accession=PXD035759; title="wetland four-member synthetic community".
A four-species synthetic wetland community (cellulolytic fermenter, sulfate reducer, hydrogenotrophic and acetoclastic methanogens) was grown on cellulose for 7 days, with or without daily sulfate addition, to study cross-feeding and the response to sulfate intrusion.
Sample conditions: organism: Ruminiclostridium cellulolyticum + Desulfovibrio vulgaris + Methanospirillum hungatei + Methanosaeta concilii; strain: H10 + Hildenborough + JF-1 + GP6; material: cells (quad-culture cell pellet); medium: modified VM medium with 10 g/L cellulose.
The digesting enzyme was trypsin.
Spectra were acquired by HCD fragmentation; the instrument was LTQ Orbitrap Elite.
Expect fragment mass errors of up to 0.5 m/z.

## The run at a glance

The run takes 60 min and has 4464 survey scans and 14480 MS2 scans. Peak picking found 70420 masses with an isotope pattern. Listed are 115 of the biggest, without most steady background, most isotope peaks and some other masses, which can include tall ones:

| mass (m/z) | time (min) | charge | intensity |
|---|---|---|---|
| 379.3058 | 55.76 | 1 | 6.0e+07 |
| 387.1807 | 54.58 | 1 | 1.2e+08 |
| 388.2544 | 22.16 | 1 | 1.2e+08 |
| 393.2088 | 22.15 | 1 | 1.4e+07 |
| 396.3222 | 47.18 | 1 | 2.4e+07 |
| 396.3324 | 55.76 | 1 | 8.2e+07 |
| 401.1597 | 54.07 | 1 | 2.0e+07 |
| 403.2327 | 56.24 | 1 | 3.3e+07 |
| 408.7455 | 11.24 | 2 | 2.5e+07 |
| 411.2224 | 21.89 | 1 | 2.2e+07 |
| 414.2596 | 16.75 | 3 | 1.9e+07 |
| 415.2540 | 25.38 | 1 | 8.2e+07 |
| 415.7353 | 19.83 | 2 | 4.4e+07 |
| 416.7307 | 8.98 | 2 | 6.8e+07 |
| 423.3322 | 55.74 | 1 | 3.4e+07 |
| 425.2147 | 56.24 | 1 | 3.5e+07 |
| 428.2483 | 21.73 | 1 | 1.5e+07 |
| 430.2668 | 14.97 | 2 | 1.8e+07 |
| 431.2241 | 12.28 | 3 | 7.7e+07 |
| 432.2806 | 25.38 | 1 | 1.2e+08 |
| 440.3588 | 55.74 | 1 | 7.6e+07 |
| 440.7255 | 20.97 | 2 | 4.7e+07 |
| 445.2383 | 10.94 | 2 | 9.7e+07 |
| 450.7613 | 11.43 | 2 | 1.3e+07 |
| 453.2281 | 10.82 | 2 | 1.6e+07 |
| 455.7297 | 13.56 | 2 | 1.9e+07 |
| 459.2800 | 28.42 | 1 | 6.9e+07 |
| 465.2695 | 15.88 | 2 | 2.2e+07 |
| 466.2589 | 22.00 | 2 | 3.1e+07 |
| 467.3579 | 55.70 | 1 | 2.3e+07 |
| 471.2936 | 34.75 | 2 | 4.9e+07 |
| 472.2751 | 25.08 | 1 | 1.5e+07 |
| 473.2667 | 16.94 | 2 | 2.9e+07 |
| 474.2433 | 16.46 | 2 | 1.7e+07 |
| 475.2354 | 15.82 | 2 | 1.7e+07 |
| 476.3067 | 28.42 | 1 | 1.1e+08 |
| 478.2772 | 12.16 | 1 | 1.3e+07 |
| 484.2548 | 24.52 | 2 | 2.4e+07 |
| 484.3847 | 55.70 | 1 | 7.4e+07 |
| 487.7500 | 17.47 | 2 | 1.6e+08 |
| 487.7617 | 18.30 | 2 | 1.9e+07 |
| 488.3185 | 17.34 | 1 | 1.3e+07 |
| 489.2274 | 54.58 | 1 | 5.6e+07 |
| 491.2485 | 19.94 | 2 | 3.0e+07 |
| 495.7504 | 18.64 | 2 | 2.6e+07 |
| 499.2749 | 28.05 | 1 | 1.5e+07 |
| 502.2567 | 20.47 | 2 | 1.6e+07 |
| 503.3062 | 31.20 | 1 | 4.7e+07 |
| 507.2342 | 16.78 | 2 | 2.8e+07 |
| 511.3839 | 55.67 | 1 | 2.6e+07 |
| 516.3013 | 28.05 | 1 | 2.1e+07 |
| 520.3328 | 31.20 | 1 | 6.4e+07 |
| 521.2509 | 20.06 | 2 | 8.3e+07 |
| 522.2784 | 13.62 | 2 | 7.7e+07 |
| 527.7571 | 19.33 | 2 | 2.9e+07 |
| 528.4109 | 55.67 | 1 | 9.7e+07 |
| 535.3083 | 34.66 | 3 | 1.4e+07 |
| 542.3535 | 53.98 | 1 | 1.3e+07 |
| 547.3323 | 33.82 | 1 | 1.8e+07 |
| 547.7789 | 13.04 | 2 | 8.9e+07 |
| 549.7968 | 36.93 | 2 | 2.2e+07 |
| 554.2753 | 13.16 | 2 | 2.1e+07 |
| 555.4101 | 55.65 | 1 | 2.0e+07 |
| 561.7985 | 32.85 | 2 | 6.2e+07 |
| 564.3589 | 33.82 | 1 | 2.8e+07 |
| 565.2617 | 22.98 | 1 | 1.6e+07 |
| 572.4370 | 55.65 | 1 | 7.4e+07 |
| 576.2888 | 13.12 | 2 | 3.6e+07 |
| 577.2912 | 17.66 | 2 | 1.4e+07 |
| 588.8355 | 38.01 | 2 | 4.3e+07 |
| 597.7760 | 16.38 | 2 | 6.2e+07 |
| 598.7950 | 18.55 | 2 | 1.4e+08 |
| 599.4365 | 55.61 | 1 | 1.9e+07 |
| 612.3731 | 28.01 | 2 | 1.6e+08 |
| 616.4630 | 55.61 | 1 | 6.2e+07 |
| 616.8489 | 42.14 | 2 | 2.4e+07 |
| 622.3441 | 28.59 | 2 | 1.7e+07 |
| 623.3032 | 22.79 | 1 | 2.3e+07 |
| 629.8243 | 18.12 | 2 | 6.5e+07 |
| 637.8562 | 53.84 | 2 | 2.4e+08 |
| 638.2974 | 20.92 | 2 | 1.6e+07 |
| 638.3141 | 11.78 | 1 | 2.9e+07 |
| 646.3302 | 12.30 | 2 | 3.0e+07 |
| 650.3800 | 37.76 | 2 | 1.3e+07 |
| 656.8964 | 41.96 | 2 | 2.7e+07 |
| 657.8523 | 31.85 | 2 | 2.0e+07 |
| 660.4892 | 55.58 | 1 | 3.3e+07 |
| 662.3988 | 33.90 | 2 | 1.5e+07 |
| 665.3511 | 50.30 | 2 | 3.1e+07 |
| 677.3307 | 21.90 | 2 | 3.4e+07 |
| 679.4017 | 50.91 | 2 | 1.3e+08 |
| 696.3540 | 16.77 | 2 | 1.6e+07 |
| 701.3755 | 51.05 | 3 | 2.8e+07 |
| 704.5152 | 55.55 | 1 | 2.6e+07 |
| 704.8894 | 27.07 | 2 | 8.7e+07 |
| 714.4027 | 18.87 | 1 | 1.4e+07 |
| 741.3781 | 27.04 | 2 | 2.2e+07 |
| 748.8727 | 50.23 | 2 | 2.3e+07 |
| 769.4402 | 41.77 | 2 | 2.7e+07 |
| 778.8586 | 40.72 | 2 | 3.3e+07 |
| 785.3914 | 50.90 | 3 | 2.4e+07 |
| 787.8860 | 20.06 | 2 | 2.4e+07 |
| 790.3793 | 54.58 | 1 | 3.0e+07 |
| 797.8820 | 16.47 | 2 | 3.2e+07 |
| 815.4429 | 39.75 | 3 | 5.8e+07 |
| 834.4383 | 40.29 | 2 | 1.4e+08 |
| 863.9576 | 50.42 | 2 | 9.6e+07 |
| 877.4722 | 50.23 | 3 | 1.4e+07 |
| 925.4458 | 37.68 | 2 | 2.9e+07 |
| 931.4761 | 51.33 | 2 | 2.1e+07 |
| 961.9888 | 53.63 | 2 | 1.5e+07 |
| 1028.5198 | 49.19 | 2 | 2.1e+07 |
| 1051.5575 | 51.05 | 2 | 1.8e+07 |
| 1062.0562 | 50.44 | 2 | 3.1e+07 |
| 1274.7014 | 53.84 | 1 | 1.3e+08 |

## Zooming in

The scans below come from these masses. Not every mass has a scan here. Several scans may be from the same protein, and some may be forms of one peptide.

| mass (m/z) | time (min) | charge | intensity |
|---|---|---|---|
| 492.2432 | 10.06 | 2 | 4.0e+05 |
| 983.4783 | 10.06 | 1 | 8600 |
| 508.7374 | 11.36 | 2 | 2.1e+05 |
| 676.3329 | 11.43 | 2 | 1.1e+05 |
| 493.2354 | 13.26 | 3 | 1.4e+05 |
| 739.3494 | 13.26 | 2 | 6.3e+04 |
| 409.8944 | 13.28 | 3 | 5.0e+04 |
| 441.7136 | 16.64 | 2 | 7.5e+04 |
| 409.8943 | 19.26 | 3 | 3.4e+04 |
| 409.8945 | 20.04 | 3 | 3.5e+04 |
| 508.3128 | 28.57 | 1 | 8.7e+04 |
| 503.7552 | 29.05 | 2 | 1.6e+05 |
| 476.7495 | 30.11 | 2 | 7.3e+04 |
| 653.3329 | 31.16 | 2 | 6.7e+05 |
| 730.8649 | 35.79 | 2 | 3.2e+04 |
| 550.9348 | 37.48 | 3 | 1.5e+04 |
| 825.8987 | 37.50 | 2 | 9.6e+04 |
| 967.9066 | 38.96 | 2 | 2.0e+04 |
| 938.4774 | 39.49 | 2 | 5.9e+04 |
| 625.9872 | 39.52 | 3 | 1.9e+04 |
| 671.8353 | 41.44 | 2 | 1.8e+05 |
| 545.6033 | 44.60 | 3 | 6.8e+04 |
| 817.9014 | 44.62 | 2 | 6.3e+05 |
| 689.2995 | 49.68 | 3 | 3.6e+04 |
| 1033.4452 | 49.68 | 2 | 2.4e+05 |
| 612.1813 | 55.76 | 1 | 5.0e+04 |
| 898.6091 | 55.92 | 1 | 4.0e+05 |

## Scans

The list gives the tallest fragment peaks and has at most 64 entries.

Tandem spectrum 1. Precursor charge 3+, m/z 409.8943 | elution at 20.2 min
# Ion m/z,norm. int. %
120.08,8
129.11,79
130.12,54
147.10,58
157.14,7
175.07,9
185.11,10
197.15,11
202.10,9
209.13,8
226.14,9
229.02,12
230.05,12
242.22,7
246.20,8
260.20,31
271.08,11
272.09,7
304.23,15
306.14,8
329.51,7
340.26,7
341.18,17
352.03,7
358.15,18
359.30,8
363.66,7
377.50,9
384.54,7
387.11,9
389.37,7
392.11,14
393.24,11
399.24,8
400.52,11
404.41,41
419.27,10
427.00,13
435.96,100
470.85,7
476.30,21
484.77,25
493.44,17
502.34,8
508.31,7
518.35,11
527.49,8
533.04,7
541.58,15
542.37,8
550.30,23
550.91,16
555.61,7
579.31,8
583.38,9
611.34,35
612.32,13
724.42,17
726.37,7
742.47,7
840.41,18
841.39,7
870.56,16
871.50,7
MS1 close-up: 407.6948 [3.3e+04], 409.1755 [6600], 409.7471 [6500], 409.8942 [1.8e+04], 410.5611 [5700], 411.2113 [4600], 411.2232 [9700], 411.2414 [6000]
Fragment annotation:
y1-H2O	129.11
y1	147.10
b2-NH3	226.14
y2-H2O	242.22
y2	260.20
b3-H2O	340.26
b3-NH3	341.18
b3	358.15
b6(2+)	363.66
y6(2+)	387.11
y3	389.37
y7(2+)	435.96
y8(2+)	493.44
y4	502.34
b9(2+) or y9-H2O(2+)	541.58
y9(2+)	550.30
b6	726.37
y7	870.56
y7 13C	871.50
Best match: KNDPDRLELK 99%
Protein: Large ribosomal subunit protein bL33 (rpmG, B8I5B2)

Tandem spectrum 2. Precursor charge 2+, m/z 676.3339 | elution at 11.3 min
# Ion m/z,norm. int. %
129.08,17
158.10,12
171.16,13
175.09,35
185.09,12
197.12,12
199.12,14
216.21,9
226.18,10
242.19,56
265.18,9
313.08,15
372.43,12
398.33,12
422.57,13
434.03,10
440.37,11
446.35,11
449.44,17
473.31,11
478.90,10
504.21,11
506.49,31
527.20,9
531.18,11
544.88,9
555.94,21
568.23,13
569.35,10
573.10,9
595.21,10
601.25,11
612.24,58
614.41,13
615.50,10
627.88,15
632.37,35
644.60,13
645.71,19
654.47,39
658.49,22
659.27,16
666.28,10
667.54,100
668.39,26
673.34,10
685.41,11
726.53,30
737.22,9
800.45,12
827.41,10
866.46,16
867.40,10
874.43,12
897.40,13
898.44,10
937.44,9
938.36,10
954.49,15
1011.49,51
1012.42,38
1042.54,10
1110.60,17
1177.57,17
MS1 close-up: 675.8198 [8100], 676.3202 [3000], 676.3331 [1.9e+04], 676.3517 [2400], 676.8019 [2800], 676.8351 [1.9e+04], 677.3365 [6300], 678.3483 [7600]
Fragment annotation:
b2	129.08
b3	242.19
b5	398.33
y8(2+)	449.44
y10(2+)	506.49
y4	527.20
y11(2+)	555.94
y12(2+)	612.24
y5	614.41
p-H2O(2+)	667.54
y6	685.41
y7	800.45
y8	897.40
y8 13C	898.44
y9-NH3	937.44
y9	954.49
y10	1011.49
y10 13C	1012.42
y11	1110.60
a13	1177.57
Best match: GALVGGPDASDQHK 99%
Protein: Glucanase (cel9P, Q0PRM9)

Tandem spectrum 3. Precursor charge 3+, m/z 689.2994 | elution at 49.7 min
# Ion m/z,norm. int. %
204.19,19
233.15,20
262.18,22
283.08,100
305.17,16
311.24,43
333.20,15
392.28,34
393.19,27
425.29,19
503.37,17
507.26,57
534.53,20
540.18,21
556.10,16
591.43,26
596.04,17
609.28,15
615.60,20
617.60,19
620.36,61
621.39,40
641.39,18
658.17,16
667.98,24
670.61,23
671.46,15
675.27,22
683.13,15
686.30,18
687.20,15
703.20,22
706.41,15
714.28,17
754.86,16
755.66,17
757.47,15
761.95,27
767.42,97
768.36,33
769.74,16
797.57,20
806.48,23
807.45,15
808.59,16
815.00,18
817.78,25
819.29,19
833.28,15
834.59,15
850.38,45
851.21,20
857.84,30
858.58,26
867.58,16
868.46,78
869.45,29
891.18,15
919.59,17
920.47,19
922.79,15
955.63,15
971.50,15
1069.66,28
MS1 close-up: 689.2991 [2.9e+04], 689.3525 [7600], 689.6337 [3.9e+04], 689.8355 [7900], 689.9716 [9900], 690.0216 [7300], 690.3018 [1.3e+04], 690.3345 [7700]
Fragment annotation:
y2	204.19
a2	283.08
y3	305.17
b2	311.24
y4	392.28
b3	425.29
y5	507.26
b4	540.18
y6	620.36
b10-H2O(2+)	641.39
a5	675.27
b5-NH3	686.30
b5	703.20
y7	767.42
y7 13C	768.36
b6	850.38
b6 13C	851.21
y8	868.46
y8 13C	869.45
y9	955.63
y10	1069.66
Best match: YFNDYFM[+15.9949]NSTFLDSTGK 99%
Protein: Glucanase (cel9P, Q0PRM9)

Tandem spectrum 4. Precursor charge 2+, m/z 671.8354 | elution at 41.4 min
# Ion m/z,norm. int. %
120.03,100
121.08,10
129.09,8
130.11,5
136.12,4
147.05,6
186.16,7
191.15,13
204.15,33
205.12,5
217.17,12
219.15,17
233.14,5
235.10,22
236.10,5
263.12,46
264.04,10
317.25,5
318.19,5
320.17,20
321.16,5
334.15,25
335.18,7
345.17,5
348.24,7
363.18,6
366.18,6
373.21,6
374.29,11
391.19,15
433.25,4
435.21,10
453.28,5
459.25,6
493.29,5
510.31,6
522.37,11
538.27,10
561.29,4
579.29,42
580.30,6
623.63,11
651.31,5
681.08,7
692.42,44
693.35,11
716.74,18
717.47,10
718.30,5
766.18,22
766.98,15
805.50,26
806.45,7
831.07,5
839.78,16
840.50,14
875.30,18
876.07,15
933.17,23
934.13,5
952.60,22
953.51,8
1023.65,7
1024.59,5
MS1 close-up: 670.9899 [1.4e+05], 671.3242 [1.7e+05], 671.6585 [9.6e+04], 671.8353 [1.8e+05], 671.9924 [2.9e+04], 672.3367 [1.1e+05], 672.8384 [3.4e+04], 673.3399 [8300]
Fragment annotation:
imm. F	120.03
y1-H2O	129.09
y1	147.05
y2-H2O	186.16
y2	204.15
b3	320.17
y4	348.24
a4	363.18
b4-H2O	373.21
b4	391.19
y5	435.21
a5	510.31
y6	522.37
b5	538.27
y7-H2O	561.29
y7	579.29
y7 13C	580.30
b6	651.31
y8	692.42
y8 13C	693.35
y9	805.50
y9 13C	806.45
y10	952.60
y10 13C	953.51
y11	1023.65
Best match: GDFAFIIGSSGSGK 99%
Protein: Cell division ATP-binding protein FtsE (ftsE, B8I8A1)

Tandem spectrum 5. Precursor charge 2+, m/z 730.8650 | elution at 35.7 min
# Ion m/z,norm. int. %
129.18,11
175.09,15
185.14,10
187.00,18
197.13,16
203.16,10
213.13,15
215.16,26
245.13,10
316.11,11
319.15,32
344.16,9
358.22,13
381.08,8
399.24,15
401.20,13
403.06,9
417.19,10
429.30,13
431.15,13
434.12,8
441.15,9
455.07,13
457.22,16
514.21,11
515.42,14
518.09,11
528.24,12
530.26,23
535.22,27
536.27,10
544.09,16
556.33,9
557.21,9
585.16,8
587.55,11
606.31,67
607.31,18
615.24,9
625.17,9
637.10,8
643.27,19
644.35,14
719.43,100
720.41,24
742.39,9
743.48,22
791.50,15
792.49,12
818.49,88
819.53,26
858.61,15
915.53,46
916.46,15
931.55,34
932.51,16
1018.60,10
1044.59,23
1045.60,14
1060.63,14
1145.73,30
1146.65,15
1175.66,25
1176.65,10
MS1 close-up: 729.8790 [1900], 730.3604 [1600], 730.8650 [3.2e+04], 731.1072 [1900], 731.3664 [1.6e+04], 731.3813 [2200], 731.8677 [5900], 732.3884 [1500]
Fragment annotation:
y1	175.09
b2	187.00
y2-NH3	215.16
y3	319.15
b4	401.20
y4-NH3	417.19
y4	434.12
b5	530.26
y5	535.22
y5 13C	536.27
y6	606.31
y6 13C	607.31
a6	615.24
b6	643.27
y7	719.43
y7 13C	720.41
b7	742.39
y8	818.49
y8 13C	819.53
y9	931.55
y9 13C	932.51
y10	1060.63
y11	1175.66
y11 13C	1176.65
Best match: ADVDELVIATDSGR 99%
Protein: DNA topoisomerase 3 (topB, B8I8Q6)

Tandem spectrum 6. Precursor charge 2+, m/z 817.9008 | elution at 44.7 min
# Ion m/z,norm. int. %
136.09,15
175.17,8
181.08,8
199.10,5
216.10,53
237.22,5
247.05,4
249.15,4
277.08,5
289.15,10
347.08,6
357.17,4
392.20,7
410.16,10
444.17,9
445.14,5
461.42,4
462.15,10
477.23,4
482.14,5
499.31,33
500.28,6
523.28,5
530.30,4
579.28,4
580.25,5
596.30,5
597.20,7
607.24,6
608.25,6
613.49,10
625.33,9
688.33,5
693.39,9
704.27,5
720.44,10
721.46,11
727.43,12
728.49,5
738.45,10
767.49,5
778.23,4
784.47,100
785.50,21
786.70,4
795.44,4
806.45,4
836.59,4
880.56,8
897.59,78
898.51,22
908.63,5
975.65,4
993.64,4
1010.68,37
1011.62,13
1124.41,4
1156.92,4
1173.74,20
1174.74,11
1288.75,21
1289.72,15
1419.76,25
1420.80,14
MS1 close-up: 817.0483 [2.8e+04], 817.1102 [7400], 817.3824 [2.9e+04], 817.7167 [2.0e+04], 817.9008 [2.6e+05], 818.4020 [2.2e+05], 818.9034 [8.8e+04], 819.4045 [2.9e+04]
Fragment annotation:
imm. Y	136.09
y1	175.17
b2-NH3	199.10
b2	216.10
y2	289.15
b3	347.08
b4-H2O	444.17
b4	462.15
y4	499.31
y4 13C	500.28
y5-NH3	596.30
b5-H2O	607.24
y5	613.49
b5	625.33
b6-H2O	720.44
b6-NH3	721.46
y6	727.43
y6 13C	728.49
b6	738.45
y7-NH3	767.49
y7	784.47
y7 13C	785.50
y8	897.59
y8 13C	898.51
b8	908.63
y9-NH3	993.64
y9	1010.68
y9 13C	1011.62
y10	1173.74
y10 13C	1174.74
y11	1288.75
y11 13C	1289.72
y12	1419.76
y12 13C	1420.80
Best match: SQMDYLLGNNPLNR 99%
Protein: Glucanase (cel9P, Q0PRM9)

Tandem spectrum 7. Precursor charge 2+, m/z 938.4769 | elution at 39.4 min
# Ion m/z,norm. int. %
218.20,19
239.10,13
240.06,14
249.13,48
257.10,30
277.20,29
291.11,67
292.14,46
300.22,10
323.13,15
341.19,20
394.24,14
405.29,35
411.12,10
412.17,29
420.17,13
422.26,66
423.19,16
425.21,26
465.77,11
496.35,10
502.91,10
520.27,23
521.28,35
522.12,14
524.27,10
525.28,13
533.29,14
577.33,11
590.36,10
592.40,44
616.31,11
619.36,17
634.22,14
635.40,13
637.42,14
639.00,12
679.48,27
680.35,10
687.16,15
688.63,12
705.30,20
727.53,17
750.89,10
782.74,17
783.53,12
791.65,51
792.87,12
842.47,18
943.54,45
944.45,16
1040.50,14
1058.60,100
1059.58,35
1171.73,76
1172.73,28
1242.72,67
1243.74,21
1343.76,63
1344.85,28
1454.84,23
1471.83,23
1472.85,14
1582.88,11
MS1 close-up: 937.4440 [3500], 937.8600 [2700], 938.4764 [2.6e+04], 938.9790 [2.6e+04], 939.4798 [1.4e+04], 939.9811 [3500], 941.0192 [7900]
Fragment annotation:
y2	218.20
a2	249.13
b2	277.20
b3	405.29
y4	422.26
y4 13C	423.19
y5	521.28
y5 13C	522.12
b4	533.29
y6	592.40
b5-H2O	616.31
y7	679.48
y7 13C	680.35
b6	705.30
y15-H2O(2+)	791.65
y8	842.47
y9	943.54
y9 13C	944.45
y10	1058.60
y10 13C	1059.58
y11	1171.73
y11 13C	1172.73
y12	1242.72
y12 13C	1243.74
y13	1343.76
y13 13C	1344.85
b13	1454.84
y14	1471.83
y14 13C	1472.85
y15-NH3	1582.88
Best match: IYQQTAIDTYSAVGFAK 99%
Protein: Integrase catalytic region (Ccel_2149, B8I459)

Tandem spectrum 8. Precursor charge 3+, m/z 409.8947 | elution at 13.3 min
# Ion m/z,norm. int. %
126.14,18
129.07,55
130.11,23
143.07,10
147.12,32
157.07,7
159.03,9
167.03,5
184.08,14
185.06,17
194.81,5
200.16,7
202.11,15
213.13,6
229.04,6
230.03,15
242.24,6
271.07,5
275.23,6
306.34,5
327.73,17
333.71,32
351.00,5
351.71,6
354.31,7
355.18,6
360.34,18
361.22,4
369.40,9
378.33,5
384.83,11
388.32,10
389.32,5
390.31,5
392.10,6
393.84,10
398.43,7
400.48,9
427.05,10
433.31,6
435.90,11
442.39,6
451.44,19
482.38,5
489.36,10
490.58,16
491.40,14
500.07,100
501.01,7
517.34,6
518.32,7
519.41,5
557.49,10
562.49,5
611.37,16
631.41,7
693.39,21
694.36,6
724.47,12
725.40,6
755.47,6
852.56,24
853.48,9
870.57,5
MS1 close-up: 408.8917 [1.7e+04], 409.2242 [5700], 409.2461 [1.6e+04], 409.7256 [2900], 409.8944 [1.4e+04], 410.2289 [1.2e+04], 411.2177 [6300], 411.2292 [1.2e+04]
Fragment annotation:
y1-H2O	129.07
y1	147.12
a2	202.11
b2-NH3	213.13
b2	230.03
y2	275.23
y8(3+)	333.71
y6-H2O(2+)	384.83
y3	388.32
y6(2+)	393.84
y7(2+)	451.44
y8(2+)	500.07
y4	517.34
y9(2+)	557.49
b6-H2O	693.39
Best match: NDPDRLELKK 98%
Protein: Large ribosomal subunit protein bL33 (rpmG, B8I5B2)

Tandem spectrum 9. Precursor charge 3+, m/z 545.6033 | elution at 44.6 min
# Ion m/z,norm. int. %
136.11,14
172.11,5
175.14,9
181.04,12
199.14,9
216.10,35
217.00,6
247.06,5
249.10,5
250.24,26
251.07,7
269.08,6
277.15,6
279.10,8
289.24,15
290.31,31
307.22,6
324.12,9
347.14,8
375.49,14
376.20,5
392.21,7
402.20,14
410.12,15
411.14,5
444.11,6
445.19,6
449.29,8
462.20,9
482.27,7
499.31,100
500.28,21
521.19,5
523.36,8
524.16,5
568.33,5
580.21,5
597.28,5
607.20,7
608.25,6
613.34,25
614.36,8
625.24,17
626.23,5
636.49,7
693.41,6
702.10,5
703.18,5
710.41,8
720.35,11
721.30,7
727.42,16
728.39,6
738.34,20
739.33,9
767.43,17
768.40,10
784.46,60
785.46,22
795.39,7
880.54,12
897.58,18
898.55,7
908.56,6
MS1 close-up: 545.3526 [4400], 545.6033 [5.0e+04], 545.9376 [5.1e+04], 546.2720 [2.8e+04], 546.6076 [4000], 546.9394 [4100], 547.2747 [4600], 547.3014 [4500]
The same neutral mass as scan 6, at another charge and at about the same time. Recurring here: scan 6's b8, y1, y2, y4, y5, y6, y7 and y8.
Fragment annotation:
imm. Y	136.11
y1	175.14
b2-NH3	199.14
b2	216.10
y4(2+)	250.24
y2	289.24
y5(2+)	307.22
b3	347.14
y3	402.20
b4-NH3	445.19
y8(2+)	449.29
b4	462.20
y4-NH3	482.27
y4	499.31
y4 13C	500.28
a5	597.28
b5-H2O	607.20
y5	613.34
y5 13C	614.36
b5	625.24
b5 13C	626.23
y12(2+) or y6-NH3	710.41
b6-H2O	720.35
y6	727.42
y6 13C	728.39
b6	738.34
b6 13C	739.33
y7-NH3	767.43
y7-NH3 13C	768.40
y7	784.46
y7 13C	785.46
y8	897.58
y8 13C	898.55
b8	908.56
Best match: SQMDYLLGNNPLNR 99%
Protein: Glucanase (cel9P, Q0PRM9)

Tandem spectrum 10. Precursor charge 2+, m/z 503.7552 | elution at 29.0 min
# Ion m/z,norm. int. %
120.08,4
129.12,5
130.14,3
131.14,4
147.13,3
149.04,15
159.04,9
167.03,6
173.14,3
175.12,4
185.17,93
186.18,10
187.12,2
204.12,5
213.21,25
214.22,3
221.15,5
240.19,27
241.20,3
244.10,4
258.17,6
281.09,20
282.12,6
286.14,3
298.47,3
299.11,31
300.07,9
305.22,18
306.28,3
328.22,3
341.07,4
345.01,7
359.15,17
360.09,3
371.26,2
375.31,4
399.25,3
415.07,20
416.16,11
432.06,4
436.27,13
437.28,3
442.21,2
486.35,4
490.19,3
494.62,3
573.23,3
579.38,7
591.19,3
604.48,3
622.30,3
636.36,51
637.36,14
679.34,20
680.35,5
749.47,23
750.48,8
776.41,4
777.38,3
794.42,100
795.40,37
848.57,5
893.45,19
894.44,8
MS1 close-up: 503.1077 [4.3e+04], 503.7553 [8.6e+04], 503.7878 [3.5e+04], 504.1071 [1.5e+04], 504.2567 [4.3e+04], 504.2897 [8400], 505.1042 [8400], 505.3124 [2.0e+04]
Fragment annotation:
y1-H2O	129.12
y1	147.13
imm. W	159.04
a2	185.17
y2	204.12
b2	213.21
y3	305.22
b3	328.22
y4	436.27
y4 13C	437.28
y5	622.30
y6	679.34
y6 13C	680.35
y7-H2O	776.41
y7	794.42
y7 13C	795.40
y8	893.45
y8 13C	894.44
Best match: LVDGWMTGK 99%
Protein: Glucanase (cel9P, Q0PRM9)

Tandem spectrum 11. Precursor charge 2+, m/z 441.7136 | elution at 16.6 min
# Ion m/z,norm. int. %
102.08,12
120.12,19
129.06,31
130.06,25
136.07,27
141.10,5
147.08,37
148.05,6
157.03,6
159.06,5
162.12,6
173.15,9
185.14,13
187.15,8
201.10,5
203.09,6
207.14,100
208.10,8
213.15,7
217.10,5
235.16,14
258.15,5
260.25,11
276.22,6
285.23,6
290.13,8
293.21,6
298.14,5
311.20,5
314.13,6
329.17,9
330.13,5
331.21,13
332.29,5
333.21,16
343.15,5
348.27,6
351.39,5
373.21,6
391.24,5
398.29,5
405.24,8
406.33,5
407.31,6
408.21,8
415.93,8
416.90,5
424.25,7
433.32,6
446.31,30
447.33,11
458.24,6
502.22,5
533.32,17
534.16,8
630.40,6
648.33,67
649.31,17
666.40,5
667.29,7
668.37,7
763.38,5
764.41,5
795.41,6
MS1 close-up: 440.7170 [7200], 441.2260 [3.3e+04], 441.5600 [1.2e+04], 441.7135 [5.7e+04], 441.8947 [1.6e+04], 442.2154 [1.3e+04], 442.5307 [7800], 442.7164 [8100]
Fragment annotation:
imm. F	120.12
y1-H2O	129.06
y1	147.08
a2	207.14
b2-H2O	217.10
b2	235.16
y2	276.22
y3	333.21
y4	446.31
y4 13C	447.33
y5	533.32
y5 13C	534.16
y6-H2O	630.40
y6	648.33
y6 13C	649.31
y7	795.41
Best match: SFDSLGEK 99%
Protein: Pyridoxal-5'-phosphate-dependent protein beta subunit (Ccel_0413, B8I5Y0)

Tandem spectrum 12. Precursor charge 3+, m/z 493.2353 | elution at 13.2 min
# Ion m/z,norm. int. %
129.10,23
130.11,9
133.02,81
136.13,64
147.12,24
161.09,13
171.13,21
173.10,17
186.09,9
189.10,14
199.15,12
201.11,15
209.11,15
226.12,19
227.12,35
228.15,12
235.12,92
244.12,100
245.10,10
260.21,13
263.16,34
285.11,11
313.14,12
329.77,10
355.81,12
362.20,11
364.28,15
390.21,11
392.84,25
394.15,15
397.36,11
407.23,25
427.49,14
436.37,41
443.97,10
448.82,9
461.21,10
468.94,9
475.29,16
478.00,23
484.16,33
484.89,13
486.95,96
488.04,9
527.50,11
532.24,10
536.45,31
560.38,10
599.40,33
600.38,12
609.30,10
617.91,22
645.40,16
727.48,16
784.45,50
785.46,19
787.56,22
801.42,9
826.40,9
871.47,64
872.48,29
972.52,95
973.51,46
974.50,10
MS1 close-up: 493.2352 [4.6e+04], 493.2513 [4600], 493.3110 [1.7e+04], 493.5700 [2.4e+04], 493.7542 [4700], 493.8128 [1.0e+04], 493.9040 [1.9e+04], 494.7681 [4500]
Fragment annotation:
y1-H2O	129.10
imm. Y	136.13
y1	147.12
y3(2+)	199.15
b2-H2O	226.12
b2-NH3	227.12
b2	244.12
y2	260.21
y6(2+)	364.28
b3-NH3	390.21
y7(2+)	392.84
y3	397.36
b3	407.23
y8(2+)	436.37
y4	484.16
y9(2+)	486.95
b10-H2O(2+)	532.24
y10(2+)	536.45
y5	599.40
y5 13C	600.38
y11(2+)	617.91
y6	727.48
y7	784.45
y7 13C	785.46
y8	871.47
y8 13C	872.48
y9	972.52
y9 13C	973.51
Best match: DQYVTSGQDSHIK 99%
Protein: Glucanase (cel9P, Q0PRM9)

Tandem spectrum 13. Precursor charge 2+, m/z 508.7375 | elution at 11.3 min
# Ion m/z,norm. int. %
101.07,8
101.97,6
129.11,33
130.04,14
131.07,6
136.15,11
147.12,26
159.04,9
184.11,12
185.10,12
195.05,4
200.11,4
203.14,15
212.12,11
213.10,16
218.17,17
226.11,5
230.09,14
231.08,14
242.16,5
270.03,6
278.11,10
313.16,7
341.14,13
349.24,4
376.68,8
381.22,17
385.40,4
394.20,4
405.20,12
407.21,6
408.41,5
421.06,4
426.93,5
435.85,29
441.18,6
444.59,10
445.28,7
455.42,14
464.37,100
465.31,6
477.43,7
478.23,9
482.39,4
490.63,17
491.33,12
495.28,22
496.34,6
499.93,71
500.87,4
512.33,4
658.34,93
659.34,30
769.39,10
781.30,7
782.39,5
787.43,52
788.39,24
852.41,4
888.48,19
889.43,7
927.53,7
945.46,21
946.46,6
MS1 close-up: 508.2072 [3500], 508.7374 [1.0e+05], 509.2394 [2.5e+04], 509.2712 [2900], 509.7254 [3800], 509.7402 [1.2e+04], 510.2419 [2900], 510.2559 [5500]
Fragment annotation:
a2	101.07
b2	129.11
imm. Y	136.15
y1	147.12
y2-H2O	200.11
b3-H2O	212.12
b3-NH3	213.10
y2	218.17
b3	230.09
b4-H2O	341.14
y3	381.22
y6(2+)	394.20
y8-H2O(2+)	464.37
y4-NH3	478.23
y4	495.28
y4 13C	496.34
p-H2O(2+)	499.93
y5	658.34
y5 13C	659.34
y6-H2O	769.39
b7-H2O	781.30
y6	787.43
y6 13C	788.39
b8-H2O	852.41
y7	888.48
y7 13C	889.43
y8-H2O	927.53
y8	945.46
y8 13C	946.46
Best match: AGTEYNYAK 99%
Protein: Glucanase (cel9P, Q0PRM9)

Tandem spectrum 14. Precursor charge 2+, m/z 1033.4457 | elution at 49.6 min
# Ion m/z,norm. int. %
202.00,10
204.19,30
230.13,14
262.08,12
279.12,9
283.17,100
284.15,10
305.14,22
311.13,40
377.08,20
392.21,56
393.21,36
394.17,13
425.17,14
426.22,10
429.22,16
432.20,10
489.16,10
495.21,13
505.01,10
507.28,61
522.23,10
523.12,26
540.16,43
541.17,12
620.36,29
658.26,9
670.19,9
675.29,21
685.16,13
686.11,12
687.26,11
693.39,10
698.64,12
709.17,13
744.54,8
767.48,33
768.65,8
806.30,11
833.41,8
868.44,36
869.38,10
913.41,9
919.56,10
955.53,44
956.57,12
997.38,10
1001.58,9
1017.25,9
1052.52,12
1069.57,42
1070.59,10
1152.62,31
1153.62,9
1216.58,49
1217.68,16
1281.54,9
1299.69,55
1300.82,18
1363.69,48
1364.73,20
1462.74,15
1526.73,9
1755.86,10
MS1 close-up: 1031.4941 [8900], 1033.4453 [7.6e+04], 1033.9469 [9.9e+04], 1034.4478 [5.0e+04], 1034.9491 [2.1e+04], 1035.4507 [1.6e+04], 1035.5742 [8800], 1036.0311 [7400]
Same neutral mass as scan 3, in a different charge state and at about the same time. Recurring here: that scan's y3, y4, y5, y6, y7, y8, y9 and y10.
Fragment annotation:
y2	204.19
a2	283.17
y3	305.14
b2	311.13
y4	392.21
b3	425.17
y5	507.28
b4-H2O	522.23
b4-NH3	523.12
b4	540.16
b4 13C	541.17
y6	620.36
a5	675.29
y7	767.48
y7 13C	768.65
b6-NH3	833.41
y8	868.44
y8 13C	869.38
y9	955.53
y9 13C	956.57
b7	997.38
y10-NH3	1052.52
y10	1069.57
y10 13C	1070.59
y11	1216.58
y11 13C	1217.68
b10-H2O	1281.54
b10	1299.69
b10 13C	1300.82
y12	1363.69
y12 13C	1364.73
y13	1526.73
y15	1755.86
Best match: YFNDYFM[+15.9949]NSTFLDSTGK 99%
Protein: Glucanase (cel9P, Q0PRM9)

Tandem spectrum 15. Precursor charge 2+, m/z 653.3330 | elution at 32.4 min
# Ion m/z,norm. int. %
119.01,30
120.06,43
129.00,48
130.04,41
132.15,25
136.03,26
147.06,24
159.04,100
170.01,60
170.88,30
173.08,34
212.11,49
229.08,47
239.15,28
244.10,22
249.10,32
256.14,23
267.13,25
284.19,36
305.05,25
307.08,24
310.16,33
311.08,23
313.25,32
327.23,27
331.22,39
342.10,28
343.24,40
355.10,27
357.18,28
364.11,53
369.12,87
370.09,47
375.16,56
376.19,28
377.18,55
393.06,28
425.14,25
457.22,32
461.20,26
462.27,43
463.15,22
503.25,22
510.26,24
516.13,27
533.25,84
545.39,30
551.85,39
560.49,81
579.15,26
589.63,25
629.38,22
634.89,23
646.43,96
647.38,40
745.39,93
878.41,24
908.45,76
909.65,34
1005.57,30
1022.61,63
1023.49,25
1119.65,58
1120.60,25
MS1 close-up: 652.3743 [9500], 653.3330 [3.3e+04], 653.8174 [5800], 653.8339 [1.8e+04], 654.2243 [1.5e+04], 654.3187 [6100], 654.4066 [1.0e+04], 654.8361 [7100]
Fragment annotation:
imm. Y	136.03
y1	147.06
y2-NH3	244.10
a2	256.14
y5(2+) or b2-NH3	267.13
b2	284.19
y4	462.27
y5	533.25
y10(2+)	560.49
y6-NH3	629.38
y6	646.43
y6 13C	647.38
y7	745.39
y8	908.45
y9-NH3	1005.57
y9	1022.61
y9 13C	1023.49
y10	1119.65
y10 13C	1120.60
Best match: WPNYVIANSNK 99%
Protein: Glucanase (cel9P, Q0PRM9)

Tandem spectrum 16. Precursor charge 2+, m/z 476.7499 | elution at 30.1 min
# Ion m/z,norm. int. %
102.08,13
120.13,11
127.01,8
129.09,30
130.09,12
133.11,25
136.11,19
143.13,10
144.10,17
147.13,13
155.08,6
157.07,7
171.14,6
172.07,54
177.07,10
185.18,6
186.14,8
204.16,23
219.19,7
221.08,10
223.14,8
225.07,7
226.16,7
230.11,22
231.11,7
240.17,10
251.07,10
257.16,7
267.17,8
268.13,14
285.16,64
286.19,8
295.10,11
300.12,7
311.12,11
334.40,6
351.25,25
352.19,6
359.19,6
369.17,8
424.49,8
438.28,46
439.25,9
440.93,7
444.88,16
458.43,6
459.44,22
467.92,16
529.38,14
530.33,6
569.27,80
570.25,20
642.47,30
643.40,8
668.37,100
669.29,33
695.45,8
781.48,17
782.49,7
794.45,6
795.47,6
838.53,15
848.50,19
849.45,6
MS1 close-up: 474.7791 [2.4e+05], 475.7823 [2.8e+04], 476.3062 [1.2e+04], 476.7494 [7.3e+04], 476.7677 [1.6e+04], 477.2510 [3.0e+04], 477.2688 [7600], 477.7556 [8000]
Fragment annotation:
imm. F	120.13
y1-H2O	129.09
a2	144.10
y1	147.13
b2-NH3	155.08
b2	172.07
y2-H2O	186.14
y2	204.16
a3	257.16
b3-H2O	267.17
b3-NH3	268.13
b3	285.16
y3	351.25
y3 13C	352.19
y4	438.28
y4 13C	439.25
p-H2O(2+)	467.92
y5	569.27
y5 13C	570.25
y6	668.37
y6 13C	669.29
y7	781.48
y7 13C	782.49
y8	838.53
Best match: NGLVMSFGK 99%
Protein: RNA binding S1 domain protein (Ccel_0354, B8I5S2)

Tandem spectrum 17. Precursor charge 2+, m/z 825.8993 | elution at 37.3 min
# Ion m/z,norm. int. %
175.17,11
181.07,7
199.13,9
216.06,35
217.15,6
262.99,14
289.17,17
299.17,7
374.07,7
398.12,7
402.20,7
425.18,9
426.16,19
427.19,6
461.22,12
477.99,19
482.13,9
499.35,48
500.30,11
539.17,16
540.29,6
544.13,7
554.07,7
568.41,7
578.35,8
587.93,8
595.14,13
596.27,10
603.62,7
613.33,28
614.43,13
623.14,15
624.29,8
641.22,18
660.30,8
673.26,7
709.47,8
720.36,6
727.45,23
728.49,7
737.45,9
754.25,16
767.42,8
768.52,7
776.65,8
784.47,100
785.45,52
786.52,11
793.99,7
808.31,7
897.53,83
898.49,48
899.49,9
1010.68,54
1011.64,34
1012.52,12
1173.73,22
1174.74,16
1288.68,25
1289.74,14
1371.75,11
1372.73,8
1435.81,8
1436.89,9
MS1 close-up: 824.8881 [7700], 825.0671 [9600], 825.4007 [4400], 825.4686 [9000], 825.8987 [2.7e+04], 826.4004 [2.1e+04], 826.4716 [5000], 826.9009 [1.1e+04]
Against scan 9, this peptide measures about 16.00 Da heavier. Recurring here: scan 9's y1, y2, y3, y4, y5, y6, y7 and y8. Moved by the same mass: that scan's b4 to 477.99, b5 to 641.22, b6 to 754.25.
Fragment annotation:
y1	175.17
b2-NH3	199.13
b2	216.06
y2	289.17
y3	402.20
b4-NH3	461.22
b4	477.99
y4	499.35
y4 13C	500.30
y5	613.33
y5 13C	614.43
b5-H2O	623.14
b5	641.22
y6	727.45
y6 13C	728.49
b6-NH3	737.45
b6	754.25
y7-NH3	767.42
y7	784.47
y7 13C	785.45
y8	897.53
y8 13C	898.49
y9	1010.68
y9 13C	1011.64
y10	1173.73
y10 13C	1174.74
y11	1288.68
y11 13C	1289.74
y12	1435.81
y12 13C	1436.89
Best match: SQM[+15.9949]DYLLGNNPLNR 99%
Protein: Glucanase (cel9P, Q0PRM9)

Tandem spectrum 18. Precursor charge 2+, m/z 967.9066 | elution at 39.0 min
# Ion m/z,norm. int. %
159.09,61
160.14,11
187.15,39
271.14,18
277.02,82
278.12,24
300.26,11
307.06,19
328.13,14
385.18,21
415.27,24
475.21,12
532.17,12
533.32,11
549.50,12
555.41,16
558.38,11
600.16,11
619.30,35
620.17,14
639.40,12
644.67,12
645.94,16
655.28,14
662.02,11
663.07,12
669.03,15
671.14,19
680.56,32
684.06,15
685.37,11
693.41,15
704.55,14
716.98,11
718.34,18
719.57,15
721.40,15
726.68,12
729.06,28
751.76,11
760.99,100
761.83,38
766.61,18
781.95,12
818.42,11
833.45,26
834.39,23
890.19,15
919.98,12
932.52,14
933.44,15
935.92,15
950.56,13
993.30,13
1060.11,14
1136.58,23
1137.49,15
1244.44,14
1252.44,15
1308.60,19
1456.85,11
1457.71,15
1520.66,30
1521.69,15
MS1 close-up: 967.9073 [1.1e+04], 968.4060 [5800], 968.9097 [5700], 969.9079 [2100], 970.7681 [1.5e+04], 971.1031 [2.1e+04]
Fragment annotation:
a2	159.09
b2	187.15
y2	271.14
b3	300.26
b4	415.27
y4	475.21
y5	532.17
y6	619.30
y6 13C	620.17
y7	718.34
y15(2+)	760.99
y16(2+)	818.42
y8	833.45
y9	932.52
y11	1136.58
y11 13C	1137.49
y13	1308.60
y15	1520.66
y15 13C	1521.69
Best match: SVLDPDGDGM[+15.9949]VDVSGGFHD 99%
Protein: Glucanase (cel9P, Q0PRM9)

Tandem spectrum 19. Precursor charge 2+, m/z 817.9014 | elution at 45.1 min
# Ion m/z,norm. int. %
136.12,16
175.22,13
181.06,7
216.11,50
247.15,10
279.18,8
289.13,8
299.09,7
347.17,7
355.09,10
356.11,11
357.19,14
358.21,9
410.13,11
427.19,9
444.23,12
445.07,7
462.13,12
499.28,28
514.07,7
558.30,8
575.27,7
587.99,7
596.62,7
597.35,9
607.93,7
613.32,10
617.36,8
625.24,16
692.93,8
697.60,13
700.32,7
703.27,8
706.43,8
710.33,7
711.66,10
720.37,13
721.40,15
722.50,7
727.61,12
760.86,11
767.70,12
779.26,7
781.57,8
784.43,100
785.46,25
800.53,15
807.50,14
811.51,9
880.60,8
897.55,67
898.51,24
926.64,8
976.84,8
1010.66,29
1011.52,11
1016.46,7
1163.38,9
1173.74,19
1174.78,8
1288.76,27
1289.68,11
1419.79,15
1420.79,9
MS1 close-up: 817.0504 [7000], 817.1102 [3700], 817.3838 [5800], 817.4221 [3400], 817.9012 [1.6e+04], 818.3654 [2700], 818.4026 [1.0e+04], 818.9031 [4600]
Same neutral mass as scan 9, at another charge. Shared peaks include that scan's b5, y1, y2, y4, y5, y6, y7 and y8.
Fragment annotation:
imm. Y	136.12
y1	175.22
b2	216.11
y2	289.13
b3	347.17
b4-H2O	444.23
b4	462.13
y4	499.28
a5	597.35
y5	613.32
b5	625.24
b6-H2O	720.37
b6-NH3	721.40
b6-NH3 13C	722.50
y6	727.61
y7	784.43
y7 13C	785.46
y8	897.55
y8 13C	898.51
y9	1010.66
y9 13C	1011.52
y10	1173.74
y10 13C	1174.78
y11	1288.76
y11 13C	1289.68
y12	1419.79
y12 13C	1420.79
Best match: SQMDYLLGNNPLNR 99%
Protein: Glucanase (cel9P, Q0PRM9)

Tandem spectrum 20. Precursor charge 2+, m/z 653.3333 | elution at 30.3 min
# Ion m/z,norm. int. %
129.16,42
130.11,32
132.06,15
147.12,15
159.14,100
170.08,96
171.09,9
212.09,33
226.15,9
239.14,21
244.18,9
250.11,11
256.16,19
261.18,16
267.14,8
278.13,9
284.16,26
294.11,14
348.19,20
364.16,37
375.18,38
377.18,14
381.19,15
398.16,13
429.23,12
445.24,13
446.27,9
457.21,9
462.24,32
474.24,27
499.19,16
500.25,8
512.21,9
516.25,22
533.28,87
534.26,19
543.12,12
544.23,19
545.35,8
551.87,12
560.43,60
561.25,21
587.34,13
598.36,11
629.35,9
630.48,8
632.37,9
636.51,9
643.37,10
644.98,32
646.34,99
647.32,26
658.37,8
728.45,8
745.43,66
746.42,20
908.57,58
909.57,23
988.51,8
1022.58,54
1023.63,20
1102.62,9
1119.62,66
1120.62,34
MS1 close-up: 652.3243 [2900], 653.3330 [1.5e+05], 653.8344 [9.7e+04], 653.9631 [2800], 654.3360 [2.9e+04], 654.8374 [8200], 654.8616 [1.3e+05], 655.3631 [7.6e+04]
Same precursor as scan 15, but 2 min earlier. The peaks in common include that scan's y4, y5, y6, y7, y8, y9, y10 and y10(2+).
Fragment annotation:
y1-H2O	129.16
y1	147.12
y2-NH3	244.18
a2	256.16
y2	261.18
y5(2+) or b2-NH3	267.14
b2	284.16
y3	348.19
b3-NH3	381.19
b3	398.16
y4-NH3	445.24
y4	462.24
y5-NH3	516.25
y5	533.28
y5 13C	534.26
b4-NH3	544.23
b4-NH3 13C	545.35
y10(2+)	560.43
b4	561.25
y6-NH3	629.35
a5	632.37
b5-NH3	643.37
y6	646.34
y6 13C	647.32
y7-NH3	728.45
y7	745.43
y7 13C	746.42
y8	908.57
y8 13C	909.57
y9	1022.58
y9 13C	1023.63
y10	1119.62
y10 13C	1120.62
Best match: WPNYVIANSNK 99%
Protein: Glucanase (cel9P, Q0PRM9)

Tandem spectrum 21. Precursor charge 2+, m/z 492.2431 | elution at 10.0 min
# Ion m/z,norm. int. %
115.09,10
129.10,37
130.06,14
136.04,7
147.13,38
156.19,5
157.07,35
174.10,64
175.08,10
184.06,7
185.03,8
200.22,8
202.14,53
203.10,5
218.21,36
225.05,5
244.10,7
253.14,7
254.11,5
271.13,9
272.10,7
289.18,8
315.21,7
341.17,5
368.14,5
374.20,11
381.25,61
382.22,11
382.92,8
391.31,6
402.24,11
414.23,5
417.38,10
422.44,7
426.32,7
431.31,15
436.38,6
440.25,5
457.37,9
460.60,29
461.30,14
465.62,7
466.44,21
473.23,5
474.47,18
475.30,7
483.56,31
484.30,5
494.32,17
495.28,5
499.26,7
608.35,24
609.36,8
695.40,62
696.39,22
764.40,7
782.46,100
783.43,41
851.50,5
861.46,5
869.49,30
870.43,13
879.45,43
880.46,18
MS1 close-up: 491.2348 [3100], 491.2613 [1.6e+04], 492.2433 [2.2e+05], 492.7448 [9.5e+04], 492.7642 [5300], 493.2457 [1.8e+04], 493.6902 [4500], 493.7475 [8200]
Fragment annotation:
y1-H2O	129.10
imm. Y	136.04
y1	147.13
a2	174.10
b2-H2O	184.06
b2-NH3	185.03
y2-H2O	200.22
b2	202.14
y2	218.21
b3-H2O	271.13
b3	289.18
y3	381.25
y3 13C	382.22
y7-H2O(2+)	382.92
b5-NH3	473.23
p-H2O(2+)	483.56
y4	494.32
y4 13C	495.28
y5	608.35
y5 13C	609.36
y6	695.40
y6 13C	696.39
y7-H2O	764.40
y7	782.46
y7 13C	783.43
y8-H2O	851.50
y8	869.49
y8 13C	870.43
Best match: NSSSNIYAK 99%
Protein: Pyridoxal-5'-phosphate-dependent protein beta subunit (Ccel_0413, B8I5Y0)

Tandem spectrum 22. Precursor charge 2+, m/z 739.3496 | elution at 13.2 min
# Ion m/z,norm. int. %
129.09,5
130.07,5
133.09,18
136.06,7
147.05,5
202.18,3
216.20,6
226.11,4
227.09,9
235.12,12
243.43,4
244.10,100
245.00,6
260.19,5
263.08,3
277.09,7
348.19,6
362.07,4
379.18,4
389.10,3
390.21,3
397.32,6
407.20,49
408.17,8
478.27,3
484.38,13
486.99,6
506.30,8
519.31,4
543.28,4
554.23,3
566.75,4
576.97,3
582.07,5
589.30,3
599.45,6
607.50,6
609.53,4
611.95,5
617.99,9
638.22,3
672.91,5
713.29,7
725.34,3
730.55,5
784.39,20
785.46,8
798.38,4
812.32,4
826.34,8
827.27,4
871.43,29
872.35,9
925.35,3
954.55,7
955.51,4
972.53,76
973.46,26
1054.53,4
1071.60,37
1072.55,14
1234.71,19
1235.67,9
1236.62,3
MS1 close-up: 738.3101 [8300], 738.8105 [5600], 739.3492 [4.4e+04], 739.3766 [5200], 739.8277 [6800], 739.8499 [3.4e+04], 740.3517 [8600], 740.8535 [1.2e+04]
Same neutral mass as scan 12, at another charge and at about the same time. The peaks in common include scan 12's y3, y4, y5, y7, y8, y9, y9(2+) and y11(2+).
Fragment annotation:
y1-H2O	129.09
imm. Y	136.06
y1	147.05
a2	216.20
b2-H2O	226.11
b2-NH3	227.09
b2	244.10
y2	260.19
a3	379.18
b3-H2O	389.10
y3	397.32
b3	407.20
b3 13C	408.17
a4	478.27
y4	484.38
y9(2+)	486.99
b4	506.30
b5-H2O	589.30
y5	599.45
y11(2+)	617.99
p-H2O(2+)	730.55
y7	784.39
y7 13C	785.46
y8	871.43
y8 13C	872.35
y9-H2O	954.55
y9	972.53
y9 13C	973.46
y10-NH3	1054.53
y10	1071.60
y10 13C	1072.55
y11	1234.71
y11 13C	1235.67
Best match: DQYVTSGQDSHIK 99%
Protein: Glucanase (cel9P, Q0PRM9)

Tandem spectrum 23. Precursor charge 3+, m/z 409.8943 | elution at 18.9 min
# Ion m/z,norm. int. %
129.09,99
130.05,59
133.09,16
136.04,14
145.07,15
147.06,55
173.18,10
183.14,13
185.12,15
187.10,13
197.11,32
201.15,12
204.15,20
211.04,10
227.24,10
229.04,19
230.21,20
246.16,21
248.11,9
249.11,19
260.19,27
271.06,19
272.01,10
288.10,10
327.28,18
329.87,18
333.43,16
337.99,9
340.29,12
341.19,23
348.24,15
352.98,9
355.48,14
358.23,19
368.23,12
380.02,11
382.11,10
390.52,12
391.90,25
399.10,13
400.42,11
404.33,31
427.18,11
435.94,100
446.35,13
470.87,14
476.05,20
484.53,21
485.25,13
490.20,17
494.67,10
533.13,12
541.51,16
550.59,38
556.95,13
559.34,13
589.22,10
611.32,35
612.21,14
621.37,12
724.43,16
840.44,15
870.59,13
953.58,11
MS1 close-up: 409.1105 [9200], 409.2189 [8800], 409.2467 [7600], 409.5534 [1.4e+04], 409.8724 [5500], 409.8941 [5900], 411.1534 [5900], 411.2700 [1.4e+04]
The same precursor as scan 1. Recurring here: scan 1's b3, y1, y2, y7, y7(2+) and y9(2+).
Fragment annotation:
y1-H2O	129.09
y1	147.06
y2	260.19
y5(2+)	329.87
b3	358.23
y7(2+)	435.94
b9(2+) or y9-H2O(2+)	541.51
y9(2+)	550.59
y7	870.59
Best match: KNDPDRLELK 99%
Protein: Large ribosomal subunit protein bL33 (rpmG, B8I5B2)

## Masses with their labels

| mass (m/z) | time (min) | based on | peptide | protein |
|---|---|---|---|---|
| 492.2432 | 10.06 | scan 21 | NSSSNIYAK | Pyridoxal-5'-phosphate-dependent protein beta subunit (B8I5Y0) |
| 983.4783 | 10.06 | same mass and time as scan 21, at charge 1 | NSSSNIYAK | Pyridoxal-5'-phosphate-dependent protein beta subunit (B8I5Y0) |
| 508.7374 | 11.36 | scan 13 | AGTEYNYAK | cel9P |
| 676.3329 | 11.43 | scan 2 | GALVGGPDASDQHK | cel9P |
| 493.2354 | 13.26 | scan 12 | DQYVTSGQDSHIK | cel9P |
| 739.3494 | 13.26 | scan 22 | DQYVTSGQDSHIK | cel9P |
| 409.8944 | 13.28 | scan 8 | NDPDRLELKK | rpmG |
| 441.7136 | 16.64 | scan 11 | SFDSLGEK | Pyridoxal-5'-phosphate-dependent protein beta subunit (B8I5Y0) |
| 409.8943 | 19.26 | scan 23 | KNDPDRLELK | rpmG |
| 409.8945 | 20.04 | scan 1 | KNDPDRLELK | rpmG |
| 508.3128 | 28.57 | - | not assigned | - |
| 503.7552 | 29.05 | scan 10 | LVDGWMTGK | cel9P |
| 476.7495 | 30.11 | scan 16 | NGLVMSFGK | RNA binding S1 domain protein (B8I5S2) |
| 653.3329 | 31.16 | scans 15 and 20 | WPNYVIANSNK | cel9P |
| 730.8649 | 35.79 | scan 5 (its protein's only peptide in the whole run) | ADVDELVIATDSGR | topB (rests on one peptide) |
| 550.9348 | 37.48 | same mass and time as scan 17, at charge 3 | SQM[+15.9949]DYLLGNNPLNR | cel9P |
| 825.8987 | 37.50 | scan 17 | SQM[+15.9949]DYLLGNNPLNR | cel9P |
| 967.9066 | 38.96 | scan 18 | SVLDPDGDGM[+15.9949]VDVSGGFHD | cel9P |
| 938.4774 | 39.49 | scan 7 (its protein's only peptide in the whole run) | IYQQTAIDTYSAVGFAK | Integrase catalytic region (B8I459) (rests on one peptide) |
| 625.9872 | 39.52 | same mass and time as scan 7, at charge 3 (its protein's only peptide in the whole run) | IYQQTAIDTYSAVGFAK | Integrase catalytic region (B8I459) (rests on one peptide) |
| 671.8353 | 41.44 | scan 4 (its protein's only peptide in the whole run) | GDFAFIIGSSGSGK | ftsE (rests on one peptide) |
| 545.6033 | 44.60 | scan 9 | SQMDYLLGNNPLNR | cel9P |
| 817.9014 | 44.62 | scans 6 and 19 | SQMDYLLGNNPLNR | cel9P |
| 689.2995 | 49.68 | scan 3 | YFNDYFM[+15.9949]NSTFLDSTGK | cel9P |
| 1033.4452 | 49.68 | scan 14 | YFNDYFM[+15.9949]NSTFLDSTGK | cel9P |
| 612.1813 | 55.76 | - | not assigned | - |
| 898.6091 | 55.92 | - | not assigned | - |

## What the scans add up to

- Scans 1, 8 and 23: 2 peptides of Large ribosomal subunit protein bL33 (rpmG, B8I5B2). These scans cover residues 24-34 of its 49 residues.
- Scans 2, 3, 6, 9, 10, 12, 13, 14, 15, 17, 18, 19, 20 and 22: 8 peptides of Glucanase (cel9P, Q0PRM9). These scans cover residues 35-43, 99-117, 144-156, 161-177, 368-376, 424-437, 474-487 and 635-645 of its 778 residues.
- Scans 11 and 21: 2 peptides of Pyridoxal-5'-phosphate-dependent protein beta subunit (Ccel_0413, B8I5Y0). These scans cover residues 30-38 and 169-176 of its 326 residues.